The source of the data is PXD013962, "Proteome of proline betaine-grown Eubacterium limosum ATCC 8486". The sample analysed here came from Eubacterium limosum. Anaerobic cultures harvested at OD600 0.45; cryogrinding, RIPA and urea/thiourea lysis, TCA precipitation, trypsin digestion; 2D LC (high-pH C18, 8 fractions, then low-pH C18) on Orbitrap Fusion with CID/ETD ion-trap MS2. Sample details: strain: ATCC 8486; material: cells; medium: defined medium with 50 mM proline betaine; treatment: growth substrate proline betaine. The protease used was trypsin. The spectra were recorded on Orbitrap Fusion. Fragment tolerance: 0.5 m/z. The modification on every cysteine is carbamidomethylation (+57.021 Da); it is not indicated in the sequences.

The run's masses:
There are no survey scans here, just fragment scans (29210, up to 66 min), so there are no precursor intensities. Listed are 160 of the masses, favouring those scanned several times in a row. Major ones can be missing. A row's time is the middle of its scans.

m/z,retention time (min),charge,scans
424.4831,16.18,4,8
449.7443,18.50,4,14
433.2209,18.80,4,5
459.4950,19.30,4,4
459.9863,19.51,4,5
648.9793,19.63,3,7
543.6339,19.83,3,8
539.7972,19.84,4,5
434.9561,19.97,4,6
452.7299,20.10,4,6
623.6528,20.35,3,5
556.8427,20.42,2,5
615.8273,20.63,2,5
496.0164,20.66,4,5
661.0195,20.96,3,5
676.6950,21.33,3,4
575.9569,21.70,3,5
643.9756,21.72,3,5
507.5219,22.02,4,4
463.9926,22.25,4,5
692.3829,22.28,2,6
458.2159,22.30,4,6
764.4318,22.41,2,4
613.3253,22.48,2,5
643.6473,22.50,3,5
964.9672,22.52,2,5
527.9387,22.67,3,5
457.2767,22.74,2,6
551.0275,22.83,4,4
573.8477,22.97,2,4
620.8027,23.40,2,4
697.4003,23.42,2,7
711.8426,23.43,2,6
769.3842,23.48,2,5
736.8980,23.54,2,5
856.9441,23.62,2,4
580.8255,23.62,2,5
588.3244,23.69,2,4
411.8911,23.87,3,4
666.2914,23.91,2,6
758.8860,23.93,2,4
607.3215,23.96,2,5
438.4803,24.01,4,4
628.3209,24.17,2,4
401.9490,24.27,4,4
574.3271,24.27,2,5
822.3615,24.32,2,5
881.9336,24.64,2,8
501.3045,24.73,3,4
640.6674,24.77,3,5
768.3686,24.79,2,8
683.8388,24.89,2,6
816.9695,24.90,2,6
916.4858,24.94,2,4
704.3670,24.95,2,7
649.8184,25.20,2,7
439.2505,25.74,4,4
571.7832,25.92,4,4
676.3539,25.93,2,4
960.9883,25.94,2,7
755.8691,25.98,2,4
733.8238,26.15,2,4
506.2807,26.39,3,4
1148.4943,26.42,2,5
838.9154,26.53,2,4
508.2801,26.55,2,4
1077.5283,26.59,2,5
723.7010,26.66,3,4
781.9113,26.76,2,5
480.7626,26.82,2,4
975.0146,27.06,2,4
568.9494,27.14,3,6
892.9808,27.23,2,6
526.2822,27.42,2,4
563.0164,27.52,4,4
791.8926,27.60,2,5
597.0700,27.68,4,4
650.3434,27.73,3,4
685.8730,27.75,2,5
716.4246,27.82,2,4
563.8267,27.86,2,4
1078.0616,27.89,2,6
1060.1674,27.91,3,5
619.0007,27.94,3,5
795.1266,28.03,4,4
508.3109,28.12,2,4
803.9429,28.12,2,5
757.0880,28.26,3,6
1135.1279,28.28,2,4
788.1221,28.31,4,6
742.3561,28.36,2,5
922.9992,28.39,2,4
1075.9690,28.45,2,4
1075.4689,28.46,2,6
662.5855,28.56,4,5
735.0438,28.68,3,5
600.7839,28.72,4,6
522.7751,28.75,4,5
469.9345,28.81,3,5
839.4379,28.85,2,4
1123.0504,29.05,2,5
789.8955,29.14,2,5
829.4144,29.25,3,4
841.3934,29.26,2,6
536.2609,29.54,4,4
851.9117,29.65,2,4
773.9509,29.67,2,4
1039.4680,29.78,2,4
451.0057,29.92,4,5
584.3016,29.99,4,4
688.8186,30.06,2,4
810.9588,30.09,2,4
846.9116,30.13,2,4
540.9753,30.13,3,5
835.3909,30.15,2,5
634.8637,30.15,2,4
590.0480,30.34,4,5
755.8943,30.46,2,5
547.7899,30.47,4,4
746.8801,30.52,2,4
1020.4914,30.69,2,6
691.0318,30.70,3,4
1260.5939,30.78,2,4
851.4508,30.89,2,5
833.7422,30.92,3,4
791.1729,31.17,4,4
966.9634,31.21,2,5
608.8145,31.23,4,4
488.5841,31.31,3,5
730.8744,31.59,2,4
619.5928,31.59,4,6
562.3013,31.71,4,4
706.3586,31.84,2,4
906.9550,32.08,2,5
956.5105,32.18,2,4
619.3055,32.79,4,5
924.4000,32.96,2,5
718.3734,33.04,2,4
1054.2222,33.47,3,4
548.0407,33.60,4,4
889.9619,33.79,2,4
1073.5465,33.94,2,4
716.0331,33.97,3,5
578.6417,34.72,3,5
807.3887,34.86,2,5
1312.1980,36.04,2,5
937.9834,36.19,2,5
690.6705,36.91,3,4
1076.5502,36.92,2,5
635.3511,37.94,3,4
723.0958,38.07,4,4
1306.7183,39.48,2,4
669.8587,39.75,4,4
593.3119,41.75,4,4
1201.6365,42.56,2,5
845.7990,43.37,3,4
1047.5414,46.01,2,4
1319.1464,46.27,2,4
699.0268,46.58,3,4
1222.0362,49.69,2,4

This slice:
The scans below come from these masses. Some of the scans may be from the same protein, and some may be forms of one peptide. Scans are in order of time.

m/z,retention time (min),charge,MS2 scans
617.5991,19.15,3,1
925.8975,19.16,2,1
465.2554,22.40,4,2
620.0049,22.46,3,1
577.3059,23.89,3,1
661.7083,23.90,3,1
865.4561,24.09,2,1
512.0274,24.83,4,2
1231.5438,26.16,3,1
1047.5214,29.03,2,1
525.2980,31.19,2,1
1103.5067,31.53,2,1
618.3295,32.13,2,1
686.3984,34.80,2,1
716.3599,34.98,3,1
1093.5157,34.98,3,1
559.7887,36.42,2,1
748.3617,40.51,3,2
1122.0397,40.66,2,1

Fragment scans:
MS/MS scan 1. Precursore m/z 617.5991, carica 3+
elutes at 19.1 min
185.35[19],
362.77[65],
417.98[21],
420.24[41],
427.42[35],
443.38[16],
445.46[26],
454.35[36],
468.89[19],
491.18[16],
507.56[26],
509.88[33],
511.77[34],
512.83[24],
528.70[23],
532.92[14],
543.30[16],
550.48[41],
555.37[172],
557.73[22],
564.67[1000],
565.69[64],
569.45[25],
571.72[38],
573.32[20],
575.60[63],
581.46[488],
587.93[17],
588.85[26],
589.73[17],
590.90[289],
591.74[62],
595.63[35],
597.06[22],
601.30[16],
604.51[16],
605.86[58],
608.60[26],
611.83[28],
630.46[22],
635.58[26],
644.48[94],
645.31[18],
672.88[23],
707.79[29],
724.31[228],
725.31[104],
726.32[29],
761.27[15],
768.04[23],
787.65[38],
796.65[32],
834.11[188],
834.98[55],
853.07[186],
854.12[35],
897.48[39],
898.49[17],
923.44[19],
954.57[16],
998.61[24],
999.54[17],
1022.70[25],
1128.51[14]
Likeliest peptide: ALAAHASDCTECGSCLK - almost certain
Fragment ions:
362.77: y6^2
420.24: y3
555.37: b11-H2O^2
557.73: y9^2
564.67: b11^2
644.48: b12^2
672.88: b13^2
724.31: y6
725.31: y6 M+1
834.11: y15^2
853.07: b16^2
897.48: b9
898.49: b9 M+1
998.61: b10
999.54: b10 M+1

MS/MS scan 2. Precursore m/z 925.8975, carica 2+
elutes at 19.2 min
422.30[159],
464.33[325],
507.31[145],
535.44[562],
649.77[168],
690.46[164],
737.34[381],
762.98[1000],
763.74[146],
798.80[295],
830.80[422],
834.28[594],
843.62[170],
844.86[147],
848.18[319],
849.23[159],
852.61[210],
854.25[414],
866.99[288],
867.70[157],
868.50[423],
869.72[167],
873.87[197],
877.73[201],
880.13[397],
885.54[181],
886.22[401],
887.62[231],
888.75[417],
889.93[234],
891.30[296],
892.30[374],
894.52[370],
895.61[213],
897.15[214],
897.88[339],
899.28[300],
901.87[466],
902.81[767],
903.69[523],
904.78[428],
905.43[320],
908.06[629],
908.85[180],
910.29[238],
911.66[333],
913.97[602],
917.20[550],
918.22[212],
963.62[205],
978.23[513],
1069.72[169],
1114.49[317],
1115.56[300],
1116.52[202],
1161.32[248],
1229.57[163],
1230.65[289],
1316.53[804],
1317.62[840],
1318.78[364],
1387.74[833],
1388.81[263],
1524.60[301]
Likeliest peptide: ALAAHASDCTECGSCLK - almost certain
Fragment ions:
464.33: b5
507.31: y4
535.44: b6
737.34: b8
762.98: y13^2
798.80: y14^2
834.28: y15^2
917.20: p-H2O^2
1114.49: y9
1229.57: y10
1316.53: y11
1387.74: y12
1388.81: y12 M+1
1524.60: y13

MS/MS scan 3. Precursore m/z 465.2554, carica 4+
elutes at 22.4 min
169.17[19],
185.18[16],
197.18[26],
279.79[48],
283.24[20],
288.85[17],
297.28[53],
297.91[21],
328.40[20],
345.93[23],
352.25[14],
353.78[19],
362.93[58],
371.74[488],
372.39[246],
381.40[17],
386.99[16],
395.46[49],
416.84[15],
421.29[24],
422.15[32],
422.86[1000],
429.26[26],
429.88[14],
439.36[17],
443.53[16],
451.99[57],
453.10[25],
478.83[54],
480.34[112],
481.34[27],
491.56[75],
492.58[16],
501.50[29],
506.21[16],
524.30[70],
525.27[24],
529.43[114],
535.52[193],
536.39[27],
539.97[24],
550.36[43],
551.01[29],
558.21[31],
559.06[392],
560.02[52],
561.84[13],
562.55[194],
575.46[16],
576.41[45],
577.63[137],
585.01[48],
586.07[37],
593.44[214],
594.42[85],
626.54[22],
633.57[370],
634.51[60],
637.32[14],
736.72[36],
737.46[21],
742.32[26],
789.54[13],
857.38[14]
Likeliest peptide: KLTHLPVIVDPSHGCGK - almost certain
Fragment ions:
371.74: y7^2
421.29: y4
422.86: y12^3
429.26: y8^2
451.99: b8^2
478.83: y9^2
480.34: b4
481.34: b4 M+1
501.50: b9^2
535.52: y10^2
558.21: y5
559.06: b10^2
577.63: y16^3
585.01: y11^2
593.44: b5
594.42: b5 M+1
633.57: y12^2
742.32: y7

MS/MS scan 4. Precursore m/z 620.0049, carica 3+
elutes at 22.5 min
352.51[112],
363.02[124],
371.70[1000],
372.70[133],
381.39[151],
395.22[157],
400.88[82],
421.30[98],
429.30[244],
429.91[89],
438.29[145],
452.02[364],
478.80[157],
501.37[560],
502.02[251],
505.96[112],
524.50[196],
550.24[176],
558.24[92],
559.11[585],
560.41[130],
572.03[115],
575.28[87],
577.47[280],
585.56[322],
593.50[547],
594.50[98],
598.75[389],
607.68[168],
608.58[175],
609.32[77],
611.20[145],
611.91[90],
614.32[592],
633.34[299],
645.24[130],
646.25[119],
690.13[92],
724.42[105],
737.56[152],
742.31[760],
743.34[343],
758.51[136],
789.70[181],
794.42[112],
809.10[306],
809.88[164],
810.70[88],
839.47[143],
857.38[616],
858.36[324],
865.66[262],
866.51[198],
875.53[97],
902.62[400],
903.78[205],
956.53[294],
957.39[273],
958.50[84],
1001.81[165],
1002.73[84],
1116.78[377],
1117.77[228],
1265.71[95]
Same neutral mass as scan 3, in a different charge state and at about the same time. The peaks in common include that scan's b10^2, y4, y5, y7, y7^2, y8^2, y9^2 and y12^2.
Likeliest peptide: KLTHLPVIVDPSHGCGK - almost certain
Fragment ions:
371.70: y7^2
395.22: b7^2
421.30: y4
429.30: y8^2
452.02: b8^2
478.80: y9^2
501.37: b9^2
558.24: y5
559.11: b10^2
593.50: b5
594.50: b5 M+1
607.68: b11^2
614.32: p-H2O^3
633.34: y12^2
645.24: y6
690.13: y13^2
724.42: y7-H2O
742.31: y7
743.34: y7 M+1
758.51: y14^2
789.70: b7
809.10: y15^2
857.38: y8
858.36: y8 M+1
865.66: y16^2
902.62: b8
903.78: b8 M+1
956.53: y9
1001.81: b9
1002.73: b9 M+1
1116.78: b10
1117.77: b10 M+1
1265.71: y12

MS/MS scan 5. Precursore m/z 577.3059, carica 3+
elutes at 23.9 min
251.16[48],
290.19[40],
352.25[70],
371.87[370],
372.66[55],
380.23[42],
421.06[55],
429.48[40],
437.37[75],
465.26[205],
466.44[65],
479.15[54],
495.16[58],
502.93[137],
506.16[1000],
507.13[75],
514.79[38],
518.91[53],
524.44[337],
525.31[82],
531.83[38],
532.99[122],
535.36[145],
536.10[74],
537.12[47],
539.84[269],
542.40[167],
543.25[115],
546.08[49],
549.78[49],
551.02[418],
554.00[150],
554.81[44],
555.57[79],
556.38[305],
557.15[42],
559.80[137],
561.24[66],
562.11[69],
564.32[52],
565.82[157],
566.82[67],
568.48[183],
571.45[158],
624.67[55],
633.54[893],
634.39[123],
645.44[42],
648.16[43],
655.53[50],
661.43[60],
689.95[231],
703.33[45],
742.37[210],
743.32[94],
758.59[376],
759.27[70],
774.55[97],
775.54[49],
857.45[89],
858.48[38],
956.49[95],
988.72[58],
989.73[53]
Against scan 3, this peptide measures about 128.10 Da lighter. Recurring here: that scan's y7, y7^2, y10^2 and y12^2. Moved by the same mass: that scan's b4 to 352.25 (b3 here), b5 to 465.26 (b4 here).
Likeliest peptide: LTHLPVIVDPSHGCGK - almost certain
Fragment ions:
352.25: b3
371.87: y7^2
465.26: b4
466.44: b4 M+1
506.16: y14^3
535.36: y10^2
539.84: y15^3
571.45: p-H2O^3
633.54: y12^2
645.44: y6
655.53: b12^2
661.43: b6
689.95: y13^2
742.37: y7
743.32: y7 M+1
758.59: y14^2
774.55: b7
775.54: b7 M+1
857.45: y8
858.48: y8 M+1
956.49: y9
988.72: b9

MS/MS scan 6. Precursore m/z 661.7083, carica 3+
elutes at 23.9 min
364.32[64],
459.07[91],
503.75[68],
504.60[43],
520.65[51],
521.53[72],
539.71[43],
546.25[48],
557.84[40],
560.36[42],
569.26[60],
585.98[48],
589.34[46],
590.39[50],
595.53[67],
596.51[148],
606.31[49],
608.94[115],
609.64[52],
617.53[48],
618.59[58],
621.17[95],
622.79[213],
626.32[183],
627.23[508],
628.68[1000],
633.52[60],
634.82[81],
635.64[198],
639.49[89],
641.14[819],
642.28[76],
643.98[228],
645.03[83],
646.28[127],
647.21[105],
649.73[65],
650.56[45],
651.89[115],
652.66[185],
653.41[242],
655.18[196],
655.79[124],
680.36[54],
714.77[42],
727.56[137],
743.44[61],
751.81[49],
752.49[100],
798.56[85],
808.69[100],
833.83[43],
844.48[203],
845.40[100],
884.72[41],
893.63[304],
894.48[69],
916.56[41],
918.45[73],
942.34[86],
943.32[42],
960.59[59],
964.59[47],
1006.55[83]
Likeliest peptide: VPVALHLDHGTDPEIIKK picked at isotope +1 - almost certain
Fragment ions:
617.53: b6
627.23: y11^2
628.68: b12^2 or y17^3
727.56: y6
808.69: y14^2
893.63: y16^2
942.34: y17^2

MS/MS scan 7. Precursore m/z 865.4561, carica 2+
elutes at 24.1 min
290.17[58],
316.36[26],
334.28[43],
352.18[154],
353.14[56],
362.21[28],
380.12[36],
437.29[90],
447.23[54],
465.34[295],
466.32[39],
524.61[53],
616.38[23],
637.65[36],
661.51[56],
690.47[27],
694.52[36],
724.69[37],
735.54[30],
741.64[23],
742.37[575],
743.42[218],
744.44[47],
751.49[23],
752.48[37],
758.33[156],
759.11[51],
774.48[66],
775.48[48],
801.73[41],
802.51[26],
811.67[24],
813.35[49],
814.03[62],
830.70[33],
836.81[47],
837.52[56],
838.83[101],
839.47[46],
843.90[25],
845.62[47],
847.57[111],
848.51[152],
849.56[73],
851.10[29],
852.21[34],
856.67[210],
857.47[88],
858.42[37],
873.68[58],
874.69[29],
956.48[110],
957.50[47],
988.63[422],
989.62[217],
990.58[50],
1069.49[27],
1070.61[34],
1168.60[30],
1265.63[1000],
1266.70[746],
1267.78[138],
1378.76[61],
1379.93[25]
Same neutral mass as scan 5, in a different charge state and at about the same time. The peaks in common include scan 5's b3, b4, b6, b7, b9, y7, y9 and y14^2.
Likeliest peptide: LTHLPVIVDPSHGCGK - almost certain
Fragment ions:
334.28: b3-H2O
352.18: b3
437.29: a4
447.23: b4-H2O
465.34: b4
466.32: b4 M+1
661.51: b6
742.37: y7
743.42: y7 M+1
758.33: y14^2
774.48: b7
839.47: y8-H2O
845.62: a8
856.67: p-H2O^2
873.68: b8
874.69: b8 M+1
956.48: y9
957.50: y9 M+1
988.63: b9
989.62: b9 M+1
1069.49: y10
1168.60: y11
1265.63: y12
1266.70: y12 M+1
1378.76: y13
1379.93: y13 M+1

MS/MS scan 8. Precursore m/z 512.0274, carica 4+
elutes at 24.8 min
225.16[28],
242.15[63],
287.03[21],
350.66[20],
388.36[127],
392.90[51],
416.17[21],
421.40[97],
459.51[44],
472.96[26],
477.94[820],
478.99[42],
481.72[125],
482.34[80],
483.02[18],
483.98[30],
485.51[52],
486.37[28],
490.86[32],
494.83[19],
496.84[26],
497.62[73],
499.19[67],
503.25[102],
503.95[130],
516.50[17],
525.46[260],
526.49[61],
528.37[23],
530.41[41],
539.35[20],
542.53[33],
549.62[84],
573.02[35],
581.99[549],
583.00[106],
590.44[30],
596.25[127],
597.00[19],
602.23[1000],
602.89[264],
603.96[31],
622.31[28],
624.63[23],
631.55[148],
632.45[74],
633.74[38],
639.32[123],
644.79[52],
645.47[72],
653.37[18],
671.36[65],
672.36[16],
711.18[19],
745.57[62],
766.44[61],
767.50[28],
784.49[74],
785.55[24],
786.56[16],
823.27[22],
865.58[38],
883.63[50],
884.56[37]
Likeliest peptide: LQGTGVDLVLSGHTHGGQIR - almost certain
Fragment ions:
225.16: b2-NH3
242.15: b2
388.36: y11^3
416.17: y3
421.40: y12^3
481.72: y9^2
525.46: y10^2
549.62: y16^3
581.99: y11^2
602.23: y18^3
631.55: y12^2
639.32: b13^2
671.36: b7
672.36: b7 M+1
745.57: y14^2
766.44: b8-H2O
784.49: b8
785.55: b8 M+1
883.63: b9

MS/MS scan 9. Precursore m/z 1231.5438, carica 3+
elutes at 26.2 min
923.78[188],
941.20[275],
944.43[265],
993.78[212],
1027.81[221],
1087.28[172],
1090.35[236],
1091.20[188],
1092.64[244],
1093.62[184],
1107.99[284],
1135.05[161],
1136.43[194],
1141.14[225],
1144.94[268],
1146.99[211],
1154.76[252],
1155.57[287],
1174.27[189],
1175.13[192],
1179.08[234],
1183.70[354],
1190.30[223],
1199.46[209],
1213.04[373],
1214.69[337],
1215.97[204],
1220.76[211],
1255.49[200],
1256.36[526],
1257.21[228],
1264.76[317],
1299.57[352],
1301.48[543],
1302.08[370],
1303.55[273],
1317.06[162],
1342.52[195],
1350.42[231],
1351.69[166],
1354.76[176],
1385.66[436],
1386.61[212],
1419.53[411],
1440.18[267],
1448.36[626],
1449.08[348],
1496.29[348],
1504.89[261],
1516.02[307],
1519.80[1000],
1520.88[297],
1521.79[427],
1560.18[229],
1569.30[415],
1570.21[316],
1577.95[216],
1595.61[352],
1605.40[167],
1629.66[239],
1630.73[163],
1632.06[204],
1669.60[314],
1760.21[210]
Likeliest peptide: SAVVEAEIGHVGAGENYENHDESDSQYTTVEEAR - highly likely
Fragment ions:
993.78: b10
1087.28: y18^2
1090.35: b21^2
1092.64: b11
1093.62: b11 M+1
1154.76: b22^2
1183.70: y10
1220.76: b13
1301.48: y23^2
1385.66: y12
1386.61: y12 M+1
1419.53: y25^2
1595.61: b30^2
1629.66: y14
1630.73: y14 M+1
1760.21: b33^2

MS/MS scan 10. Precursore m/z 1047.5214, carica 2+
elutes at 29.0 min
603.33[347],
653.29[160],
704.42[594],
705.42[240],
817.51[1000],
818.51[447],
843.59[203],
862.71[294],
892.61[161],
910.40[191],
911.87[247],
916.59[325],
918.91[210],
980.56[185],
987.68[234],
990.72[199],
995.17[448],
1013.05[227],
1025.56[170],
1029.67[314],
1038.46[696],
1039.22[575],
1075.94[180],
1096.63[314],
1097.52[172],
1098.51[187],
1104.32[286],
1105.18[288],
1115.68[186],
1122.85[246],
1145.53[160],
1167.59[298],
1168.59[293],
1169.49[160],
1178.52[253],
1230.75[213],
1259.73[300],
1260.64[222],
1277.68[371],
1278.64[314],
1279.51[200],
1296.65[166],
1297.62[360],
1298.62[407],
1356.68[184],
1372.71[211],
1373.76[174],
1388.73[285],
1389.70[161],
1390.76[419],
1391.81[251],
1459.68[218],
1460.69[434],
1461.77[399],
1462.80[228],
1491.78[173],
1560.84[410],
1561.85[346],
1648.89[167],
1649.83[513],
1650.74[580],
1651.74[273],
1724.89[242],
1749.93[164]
Likeliest peptide: ATVVYGDGTDQAVLTEEGIR - almost certain
Fragment ions:
603.33: y5
704.42: y6
705.42: y6 M+1
817.51: y7
818.51: y7 M+1
862.71: y16^2
916.59: y8
987.68: y9
1038.46: p-H2O^2
1115.68: y10
1178.52: b12
1230.75: y11
1259.73: b13-H2O
1277.68: b13
1278.64: b13 M+1
1372.71: b14-H2O
1388.73: y13
1389.70: y13 M+1
1390.76: b14
1391.81: b14 M+1
1491.78: b15
1560.84: y15
1561.85: y15 M+1
1749.93: b17

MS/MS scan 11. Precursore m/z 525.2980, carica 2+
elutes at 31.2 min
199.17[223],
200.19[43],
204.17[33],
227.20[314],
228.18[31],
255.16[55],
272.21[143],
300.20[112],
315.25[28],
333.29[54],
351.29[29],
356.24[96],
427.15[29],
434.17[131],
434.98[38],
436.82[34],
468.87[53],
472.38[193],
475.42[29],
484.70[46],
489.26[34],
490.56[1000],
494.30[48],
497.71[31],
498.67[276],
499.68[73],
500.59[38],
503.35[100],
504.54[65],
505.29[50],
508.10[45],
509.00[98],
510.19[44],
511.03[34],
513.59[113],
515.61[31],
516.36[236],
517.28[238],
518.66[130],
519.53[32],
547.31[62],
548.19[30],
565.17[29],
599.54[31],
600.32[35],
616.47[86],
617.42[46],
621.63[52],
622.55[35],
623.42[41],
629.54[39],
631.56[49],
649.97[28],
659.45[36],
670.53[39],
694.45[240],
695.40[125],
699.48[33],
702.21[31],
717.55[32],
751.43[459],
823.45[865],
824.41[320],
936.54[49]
Likeliest peptide: LLEFLTEGK - almost certain
Fragment ions:
199.17: a2
204.17: y2
227.20: b2
315.25: y3-H2O
333.29: y3
356.24: b3
434.17: y4
434.98: y4 M+1
503.35: b4
516.36: p-H2O^2
517.28: p-NH3^2
547.31: y5
548.19: y5 M+1
616.47: b5
617.42: b5 M+1
694.45: y6
695.40: y6 M+1
699.48: b6-H2O
717.55: b6
823.45: y7
824.41: y7 M+1
936.54: y8

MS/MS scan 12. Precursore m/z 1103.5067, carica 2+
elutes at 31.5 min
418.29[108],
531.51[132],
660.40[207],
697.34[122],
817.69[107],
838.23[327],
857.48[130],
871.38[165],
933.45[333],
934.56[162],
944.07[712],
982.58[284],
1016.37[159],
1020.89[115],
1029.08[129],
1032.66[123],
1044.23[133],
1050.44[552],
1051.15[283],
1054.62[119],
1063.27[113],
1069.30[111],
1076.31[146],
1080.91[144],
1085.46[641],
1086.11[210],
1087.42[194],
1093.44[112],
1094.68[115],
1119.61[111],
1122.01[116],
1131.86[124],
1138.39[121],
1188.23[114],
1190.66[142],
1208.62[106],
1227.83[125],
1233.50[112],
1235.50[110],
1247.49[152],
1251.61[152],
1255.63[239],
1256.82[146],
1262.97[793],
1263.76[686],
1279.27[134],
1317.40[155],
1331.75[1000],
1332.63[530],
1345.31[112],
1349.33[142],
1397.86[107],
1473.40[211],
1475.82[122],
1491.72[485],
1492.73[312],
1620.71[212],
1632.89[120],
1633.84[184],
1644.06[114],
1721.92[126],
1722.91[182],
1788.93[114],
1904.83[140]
Likeliest peptide: ELIETECPDSVCIELDAGR - almost certain
Fragment ions:
418.29: y4
660.40: y6
697.34: b6-H2O
857.48: b7-H2O
933.45: y8
934.56: y8 M+1
982.58: y17^2
1032.66: y9
1087.42: b9
1094.68: p-H2O^2
1119.61: y10
1255.63: b11-H2O
1256.82: b11-H2O M+1
1331.75: y12
1332.63: y12 M+1
1491.72: y13
1492.73: y13 M+1
1620.71: y14
1721.92: y15
1788.93: b15

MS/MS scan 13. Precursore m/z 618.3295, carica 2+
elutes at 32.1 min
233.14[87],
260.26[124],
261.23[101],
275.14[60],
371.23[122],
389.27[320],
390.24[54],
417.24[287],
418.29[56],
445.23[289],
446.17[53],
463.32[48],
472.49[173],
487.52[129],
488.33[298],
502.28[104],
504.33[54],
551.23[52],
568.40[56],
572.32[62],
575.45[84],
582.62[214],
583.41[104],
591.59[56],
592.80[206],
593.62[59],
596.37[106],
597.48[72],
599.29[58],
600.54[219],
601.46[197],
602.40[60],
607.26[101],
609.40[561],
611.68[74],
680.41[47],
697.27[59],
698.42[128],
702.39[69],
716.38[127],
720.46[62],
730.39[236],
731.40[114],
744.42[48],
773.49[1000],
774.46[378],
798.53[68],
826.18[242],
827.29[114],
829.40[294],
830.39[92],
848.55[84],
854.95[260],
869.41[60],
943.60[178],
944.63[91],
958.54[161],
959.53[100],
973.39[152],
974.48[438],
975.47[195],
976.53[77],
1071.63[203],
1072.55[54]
Likeliest peptide: EYGLGDIVELK - almost certain
Fragment ions:
260.26: y2
275.14: b2-H2O
371.23: y3-H2O
389.27: y3
390.24: y3 M+1
445.23: b4-H2O
446.17: b4-H2O M+1
463.32: b4
472.49: y9^2
488.33: y4
502.28: b5-H2O
601.46: y5
602.40: y5 M+1
607.26: a6
609.40: p-H2O^2
698.42: y6-H2O
716.38: y6
720.46: a7
730.39: b7-H2O
731.40: b7-H2O M+1
773.49: y7
774.46: y7 M+1
829.40: b8-H2O
830.39: b8-H2O M+1
943.60: y9
944.63: y9 M+1
958.54: b9-H2O
959.53: b9-H2O M+1
976.53: b9
1071.63: b10-H2O

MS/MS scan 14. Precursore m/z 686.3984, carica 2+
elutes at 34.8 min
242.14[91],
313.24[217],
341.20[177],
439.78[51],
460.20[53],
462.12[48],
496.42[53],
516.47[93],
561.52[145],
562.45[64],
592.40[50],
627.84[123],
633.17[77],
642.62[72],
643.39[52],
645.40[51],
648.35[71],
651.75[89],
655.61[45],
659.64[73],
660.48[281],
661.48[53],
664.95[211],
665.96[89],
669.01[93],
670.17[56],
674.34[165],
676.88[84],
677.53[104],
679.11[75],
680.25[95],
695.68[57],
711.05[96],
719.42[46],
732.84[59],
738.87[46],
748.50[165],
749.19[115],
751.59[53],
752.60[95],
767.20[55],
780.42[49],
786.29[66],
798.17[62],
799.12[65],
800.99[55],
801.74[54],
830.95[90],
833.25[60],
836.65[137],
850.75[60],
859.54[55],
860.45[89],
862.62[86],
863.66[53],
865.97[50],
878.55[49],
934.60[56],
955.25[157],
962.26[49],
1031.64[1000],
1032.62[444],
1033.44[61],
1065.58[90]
Likeliest peptide: LGAVPEIAVFDIK - almost certain
Fragment ions:
242.14: b3
313.24: a4
341.20: b4
516.47: y9^2
674.34: y6-H2O
677.53: p-H2O^2
680.25: b7
751.59: b8
934.60: y8
1031.64: y9
1032.62: y9 M+1

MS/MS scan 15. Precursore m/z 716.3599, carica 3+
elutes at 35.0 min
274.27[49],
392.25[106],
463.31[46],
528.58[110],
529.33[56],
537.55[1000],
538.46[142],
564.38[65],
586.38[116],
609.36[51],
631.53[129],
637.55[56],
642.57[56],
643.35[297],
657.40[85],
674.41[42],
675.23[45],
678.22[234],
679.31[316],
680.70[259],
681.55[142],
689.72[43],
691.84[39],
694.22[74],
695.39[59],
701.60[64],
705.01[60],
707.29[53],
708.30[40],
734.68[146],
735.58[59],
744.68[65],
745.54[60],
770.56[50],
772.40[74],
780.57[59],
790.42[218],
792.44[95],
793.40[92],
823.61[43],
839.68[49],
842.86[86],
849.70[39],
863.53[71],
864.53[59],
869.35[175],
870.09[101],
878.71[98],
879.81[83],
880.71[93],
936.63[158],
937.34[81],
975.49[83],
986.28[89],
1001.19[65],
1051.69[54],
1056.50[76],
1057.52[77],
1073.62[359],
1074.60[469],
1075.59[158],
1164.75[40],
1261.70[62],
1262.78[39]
Likeliest peptide: unknown

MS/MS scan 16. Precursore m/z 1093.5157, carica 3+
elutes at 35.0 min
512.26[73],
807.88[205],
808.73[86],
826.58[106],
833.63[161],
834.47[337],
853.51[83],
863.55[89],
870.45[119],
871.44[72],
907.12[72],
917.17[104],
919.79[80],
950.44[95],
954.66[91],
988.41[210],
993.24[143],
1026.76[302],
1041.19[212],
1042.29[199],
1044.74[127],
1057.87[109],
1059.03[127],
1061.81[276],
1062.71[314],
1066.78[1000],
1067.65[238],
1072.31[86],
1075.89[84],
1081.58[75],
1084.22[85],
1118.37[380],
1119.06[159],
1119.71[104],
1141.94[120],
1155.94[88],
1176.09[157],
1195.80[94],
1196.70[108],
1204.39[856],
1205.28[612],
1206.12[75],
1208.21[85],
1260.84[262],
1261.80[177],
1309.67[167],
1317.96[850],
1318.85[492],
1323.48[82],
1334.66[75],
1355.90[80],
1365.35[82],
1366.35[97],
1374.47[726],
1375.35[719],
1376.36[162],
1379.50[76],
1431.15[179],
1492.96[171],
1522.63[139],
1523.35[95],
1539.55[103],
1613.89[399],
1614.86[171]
Likeliest peptide: AEDTIINIGDIHFGEGN[Deamidated]FHVFSGPCSVESK picked at isotope +1 - highly likely; AEDTIINIGDIHFGEGNFHVFSGPCSVESK picked at isotope +2 - less likely
The 1 Da shift has two readings: isotope or deamidation.
Fragment ions for the first candidate:
512.26: b5-H2O
853.51: b8-NH3
863.55: y8
870.45: b8
871.44: b8 M+1
919.79: y17^2
950.44: y9
954.66: y26^3
988.41: y27^3
1026.76: y28^3
1044.74: b29^3
1061.81: y19^2
1118.37: y20^2
1176.09: y21^2
1196.70: y11
1204.39: y22^2
1208.21: b22^2
1317.96: y24^2
1365.35: b25^2
1374.47: y25^2
1431.15: y26^2
1522.63: b28^2
1539.55: y28^2

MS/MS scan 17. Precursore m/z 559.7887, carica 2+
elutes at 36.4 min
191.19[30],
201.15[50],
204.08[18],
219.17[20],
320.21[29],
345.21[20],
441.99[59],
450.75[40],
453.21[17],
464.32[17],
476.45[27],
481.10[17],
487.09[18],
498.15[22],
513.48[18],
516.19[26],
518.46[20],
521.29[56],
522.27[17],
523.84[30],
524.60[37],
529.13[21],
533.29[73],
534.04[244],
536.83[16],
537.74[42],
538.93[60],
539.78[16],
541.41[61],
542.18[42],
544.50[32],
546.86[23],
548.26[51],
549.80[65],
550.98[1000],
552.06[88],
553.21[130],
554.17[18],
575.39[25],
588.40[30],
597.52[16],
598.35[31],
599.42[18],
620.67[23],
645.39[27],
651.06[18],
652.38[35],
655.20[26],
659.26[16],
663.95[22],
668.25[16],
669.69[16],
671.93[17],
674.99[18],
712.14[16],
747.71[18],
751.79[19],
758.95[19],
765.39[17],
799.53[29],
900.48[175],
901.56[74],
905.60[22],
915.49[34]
Likeliest peptide: AFTFMGFLGK - almost certain
Fragment ions:
191.19: a2
201.15: b2-H2O
320.21: b3
450.75: y8^2
521.29: y5
522.27: y5 M+1
550.98: p-H2O^2
598.35: b5
652.38: y6
655.20: b6
799.53: y7
900.48: y8
901.56: y8 M+1
915.49: b8

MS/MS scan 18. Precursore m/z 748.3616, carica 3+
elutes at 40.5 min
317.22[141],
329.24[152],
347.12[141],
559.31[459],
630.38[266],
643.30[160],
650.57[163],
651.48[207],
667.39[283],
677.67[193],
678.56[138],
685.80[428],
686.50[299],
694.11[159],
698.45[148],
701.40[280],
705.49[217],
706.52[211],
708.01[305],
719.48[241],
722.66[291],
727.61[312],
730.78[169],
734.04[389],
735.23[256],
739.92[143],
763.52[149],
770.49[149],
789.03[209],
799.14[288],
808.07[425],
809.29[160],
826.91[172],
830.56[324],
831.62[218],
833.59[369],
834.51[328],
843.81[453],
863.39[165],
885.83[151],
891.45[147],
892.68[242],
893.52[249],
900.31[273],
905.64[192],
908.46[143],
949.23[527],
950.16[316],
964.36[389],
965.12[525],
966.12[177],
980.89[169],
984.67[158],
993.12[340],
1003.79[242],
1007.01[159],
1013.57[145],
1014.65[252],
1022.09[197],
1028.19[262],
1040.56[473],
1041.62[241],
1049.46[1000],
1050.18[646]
Likeliest peptide: TSPYAFQGMAADGIELMLEAK - highly likely
Fragment ions:
347.12: y3
667.39: b6
770.49: b15^2
789.03: y15^2
826.91: b16^2
833.59: y7
892.68: b17^2
949.23: b18^2
1013.57: b19^2
1028.19: y19^2
1049.46: b20^2

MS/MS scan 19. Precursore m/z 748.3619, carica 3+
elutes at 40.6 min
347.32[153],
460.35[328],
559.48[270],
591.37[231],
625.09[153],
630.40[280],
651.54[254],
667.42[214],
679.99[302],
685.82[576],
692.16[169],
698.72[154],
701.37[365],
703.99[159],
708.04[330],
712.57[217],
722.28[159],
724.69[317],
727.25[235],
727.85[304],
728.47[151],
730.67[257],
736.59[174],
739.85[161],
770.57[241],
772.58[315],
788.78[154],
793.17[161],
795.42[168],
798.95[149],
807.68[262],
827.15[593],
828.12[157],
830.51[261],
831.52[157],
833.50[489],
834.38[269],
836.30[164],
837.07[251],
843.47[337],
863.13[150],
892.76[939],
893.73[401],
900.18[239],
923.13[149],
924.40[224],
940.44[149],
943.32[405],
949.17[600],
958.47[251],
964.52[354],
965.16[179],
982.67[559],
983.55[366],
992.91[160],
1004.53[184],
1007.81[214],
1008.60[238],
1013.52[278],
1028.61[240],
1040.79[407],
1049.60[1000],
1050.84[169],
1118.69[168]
Same precursor as scan 18 and at about the same time. The peaks in common include scan 18's b6, b15^2, b16^2, b17^2, b18^2, b19^2, y3 and y7.
Likeliest peptide: TSPYAFQGMAADGIELMLEAK - highly likely
Fragment ions:
347.32: y3
460.35: y4
591.37: y5
667.42: b6
724.69: y14^2
770.57: b15^2
795.42: b7
827.15: b16^2
833.50: y7
834.38: y7 M+1
892.76: b17^2
949.17: b18^2
1013.52: b19^2
1118.69: y10

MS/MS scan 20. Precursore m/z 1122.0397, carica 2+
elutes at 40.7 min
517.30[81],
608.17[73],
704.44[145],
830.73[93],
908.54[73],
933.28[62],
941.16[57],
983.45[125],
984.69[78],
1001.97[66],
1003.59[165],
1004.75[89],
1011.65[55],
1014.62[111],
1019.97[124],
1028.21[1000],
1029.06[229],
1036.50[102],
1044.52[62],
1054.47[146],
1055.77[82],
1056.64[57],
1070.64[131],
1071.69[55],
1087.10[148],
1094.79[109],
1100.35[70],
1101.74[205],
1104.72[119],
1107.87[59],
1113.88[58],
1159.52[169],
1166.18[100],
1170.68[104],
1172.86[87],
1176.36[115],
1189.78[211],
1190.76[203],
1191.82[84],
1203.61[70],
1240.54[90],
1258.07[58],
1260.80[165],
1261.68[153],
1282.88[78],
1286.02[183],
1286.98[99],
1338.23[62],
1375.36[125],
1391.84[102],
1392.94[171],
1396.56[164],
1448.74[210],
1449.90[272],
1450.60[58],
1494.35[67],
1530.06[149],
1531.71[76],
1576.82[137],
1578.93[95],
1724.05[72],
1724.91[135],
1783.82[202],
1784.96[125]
Likeliest peptide: TSPYAFQGMAADGIELMLEAK - almost certain
Fragment ions:
704.44: y6
983.45: b9
1003.59: y9
1004.75: y9 M+1
1028.21: y19^2
1036.50: b10-H2O
1054.47: b10
1189.78: y11
1240.54: b12
1260.80: y12
1261.68: y12 M+1
1391.84: y13
1448.74: y14
1576.82: y15
1724.05: y16
1783.82: b17
1784.96: b17 M+1

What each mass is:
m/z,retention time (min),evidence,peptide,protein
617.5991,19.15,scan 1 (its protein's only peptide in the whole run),ALAAHASDCTECGSCLK,4Fe-4S ferredoxin-type domain-containing protein (A0AAC9QSD2) (rests on one peptide)
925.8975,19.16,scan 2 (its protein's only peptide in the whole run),ALAAHASDCTECGSCLK,4Fe-4S ferredoxin-type domain-containing protein (A0AAC9QSD2) (rests on one peptide)
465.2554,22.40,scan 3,KLTHLPVIVDPSHGCGK,Phospho-2-dehydro-3-deoxyheptonate aldolase (A0A6N3FU46)
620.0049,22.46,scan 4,KLTHLPVIVDPSHGCGK,Phospho-2-dehydro-3-deoxyheptonate aldolase (A0A6N3FU46)
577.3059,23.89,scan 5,LTHLPVIVDPSHGCGK,Phospho-2-dehydro-3-deoxyheptonate aldolase (A0A6N3FU46)
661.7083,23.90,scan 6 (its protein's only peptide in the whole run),VPVALHLDHGTDPEIIKK picked at isotope +1,Fructose-bisphosphate aldolase (A0AAC9QS01) (rests on one peptide)
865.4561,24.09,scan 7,LTHLPVIVDPSHGCGK,Phospho-2-dehydro-3-deoxyheptonate aldolase (A0A6N3FU46)
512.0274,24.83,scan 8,LQGTGVDLVLSGHTHGGQIR,Metallophosphoesterase (A0ABT5UNP0)
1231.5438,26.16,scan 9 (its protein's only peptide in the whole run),SAVVEAEIGHVGAGENYENHDESDSQYTTVEEAR,Fructose-bisphosphate aldolase (A0AAC9QS01) (rests on one peptide)
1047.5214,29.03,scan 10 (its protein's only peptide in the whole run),ATVVYGDGTDQAVLTEEGIR,trkA (rests on one peptide)
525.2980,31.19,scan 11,LLEFLTEGK,rsmI
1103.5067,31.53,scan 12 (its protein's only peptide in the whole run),ELIETECPDSVCIELDAGR,TraB/GumN family protein (A0ABT5UJG7) (rests on one peptide)
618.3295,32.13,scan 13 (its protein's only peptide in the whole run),EYGLGDIVELK,DUF951 domain-containing protein (A0AAC9QS39) (rests on one peptide)
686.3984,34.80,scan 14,LGAVPEIAVFDIK,Metallophosphoesterase (A0ABT5UNP0)
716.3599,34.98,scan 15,unknown,-
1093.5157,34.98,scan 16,AEDTIINIGDIHFGEGN[Deamidated]FHVFSGPCSVESK picked at isotope +1,Phospho-2-dehydro-3-deoxyheptonate aldolase (A0A6N3FU46)
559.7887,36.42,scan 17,AFTFMGFLGK,rsmI
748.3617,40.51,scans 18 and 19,TSPYAFQGMAADGIELMLEAK,Phospho-2-dehydro-3-deoxyheptonate aldolase (A0A6N3FU46)
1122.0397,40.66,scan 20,TSPYAFQGMAADGIELMLEAK,Phospho-2-dehydro-3-deoxyheptonate aldolase (A0A6N3FU46)

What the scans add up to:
- Scans 3, 4, 5, 7, 16, 18, 19 and 20: 4 peptides of Phospho-2-dehydro-3-deoxyheptonate aldolase (aroF_1, A0A6N3FU46). These scans cover residues 28-57, 84-104 and 209-225 of its 289 residues.
- Scans 6 and 9: 2 peptides of Fructose-bisphosphate aldolase (B2M23_02800, A0AAC9QS01). These scans cover residues 75-92 and 128-161 of its 279 residues.
- Scans 8 and 14: 2 peptides of Metallophosphoesterase (PTZ04_09825, A0ABT5UNP0). These scans cover residues 190-209 and 254-266 of its 268 residues.
- Scans 11 and 17: 2 peptides of Ribosomal RNA small subunit methyltransferase I (rsmI, A0AAC9QRT9). These scans cover residues 68-76 and 129-138 of its 276 residues.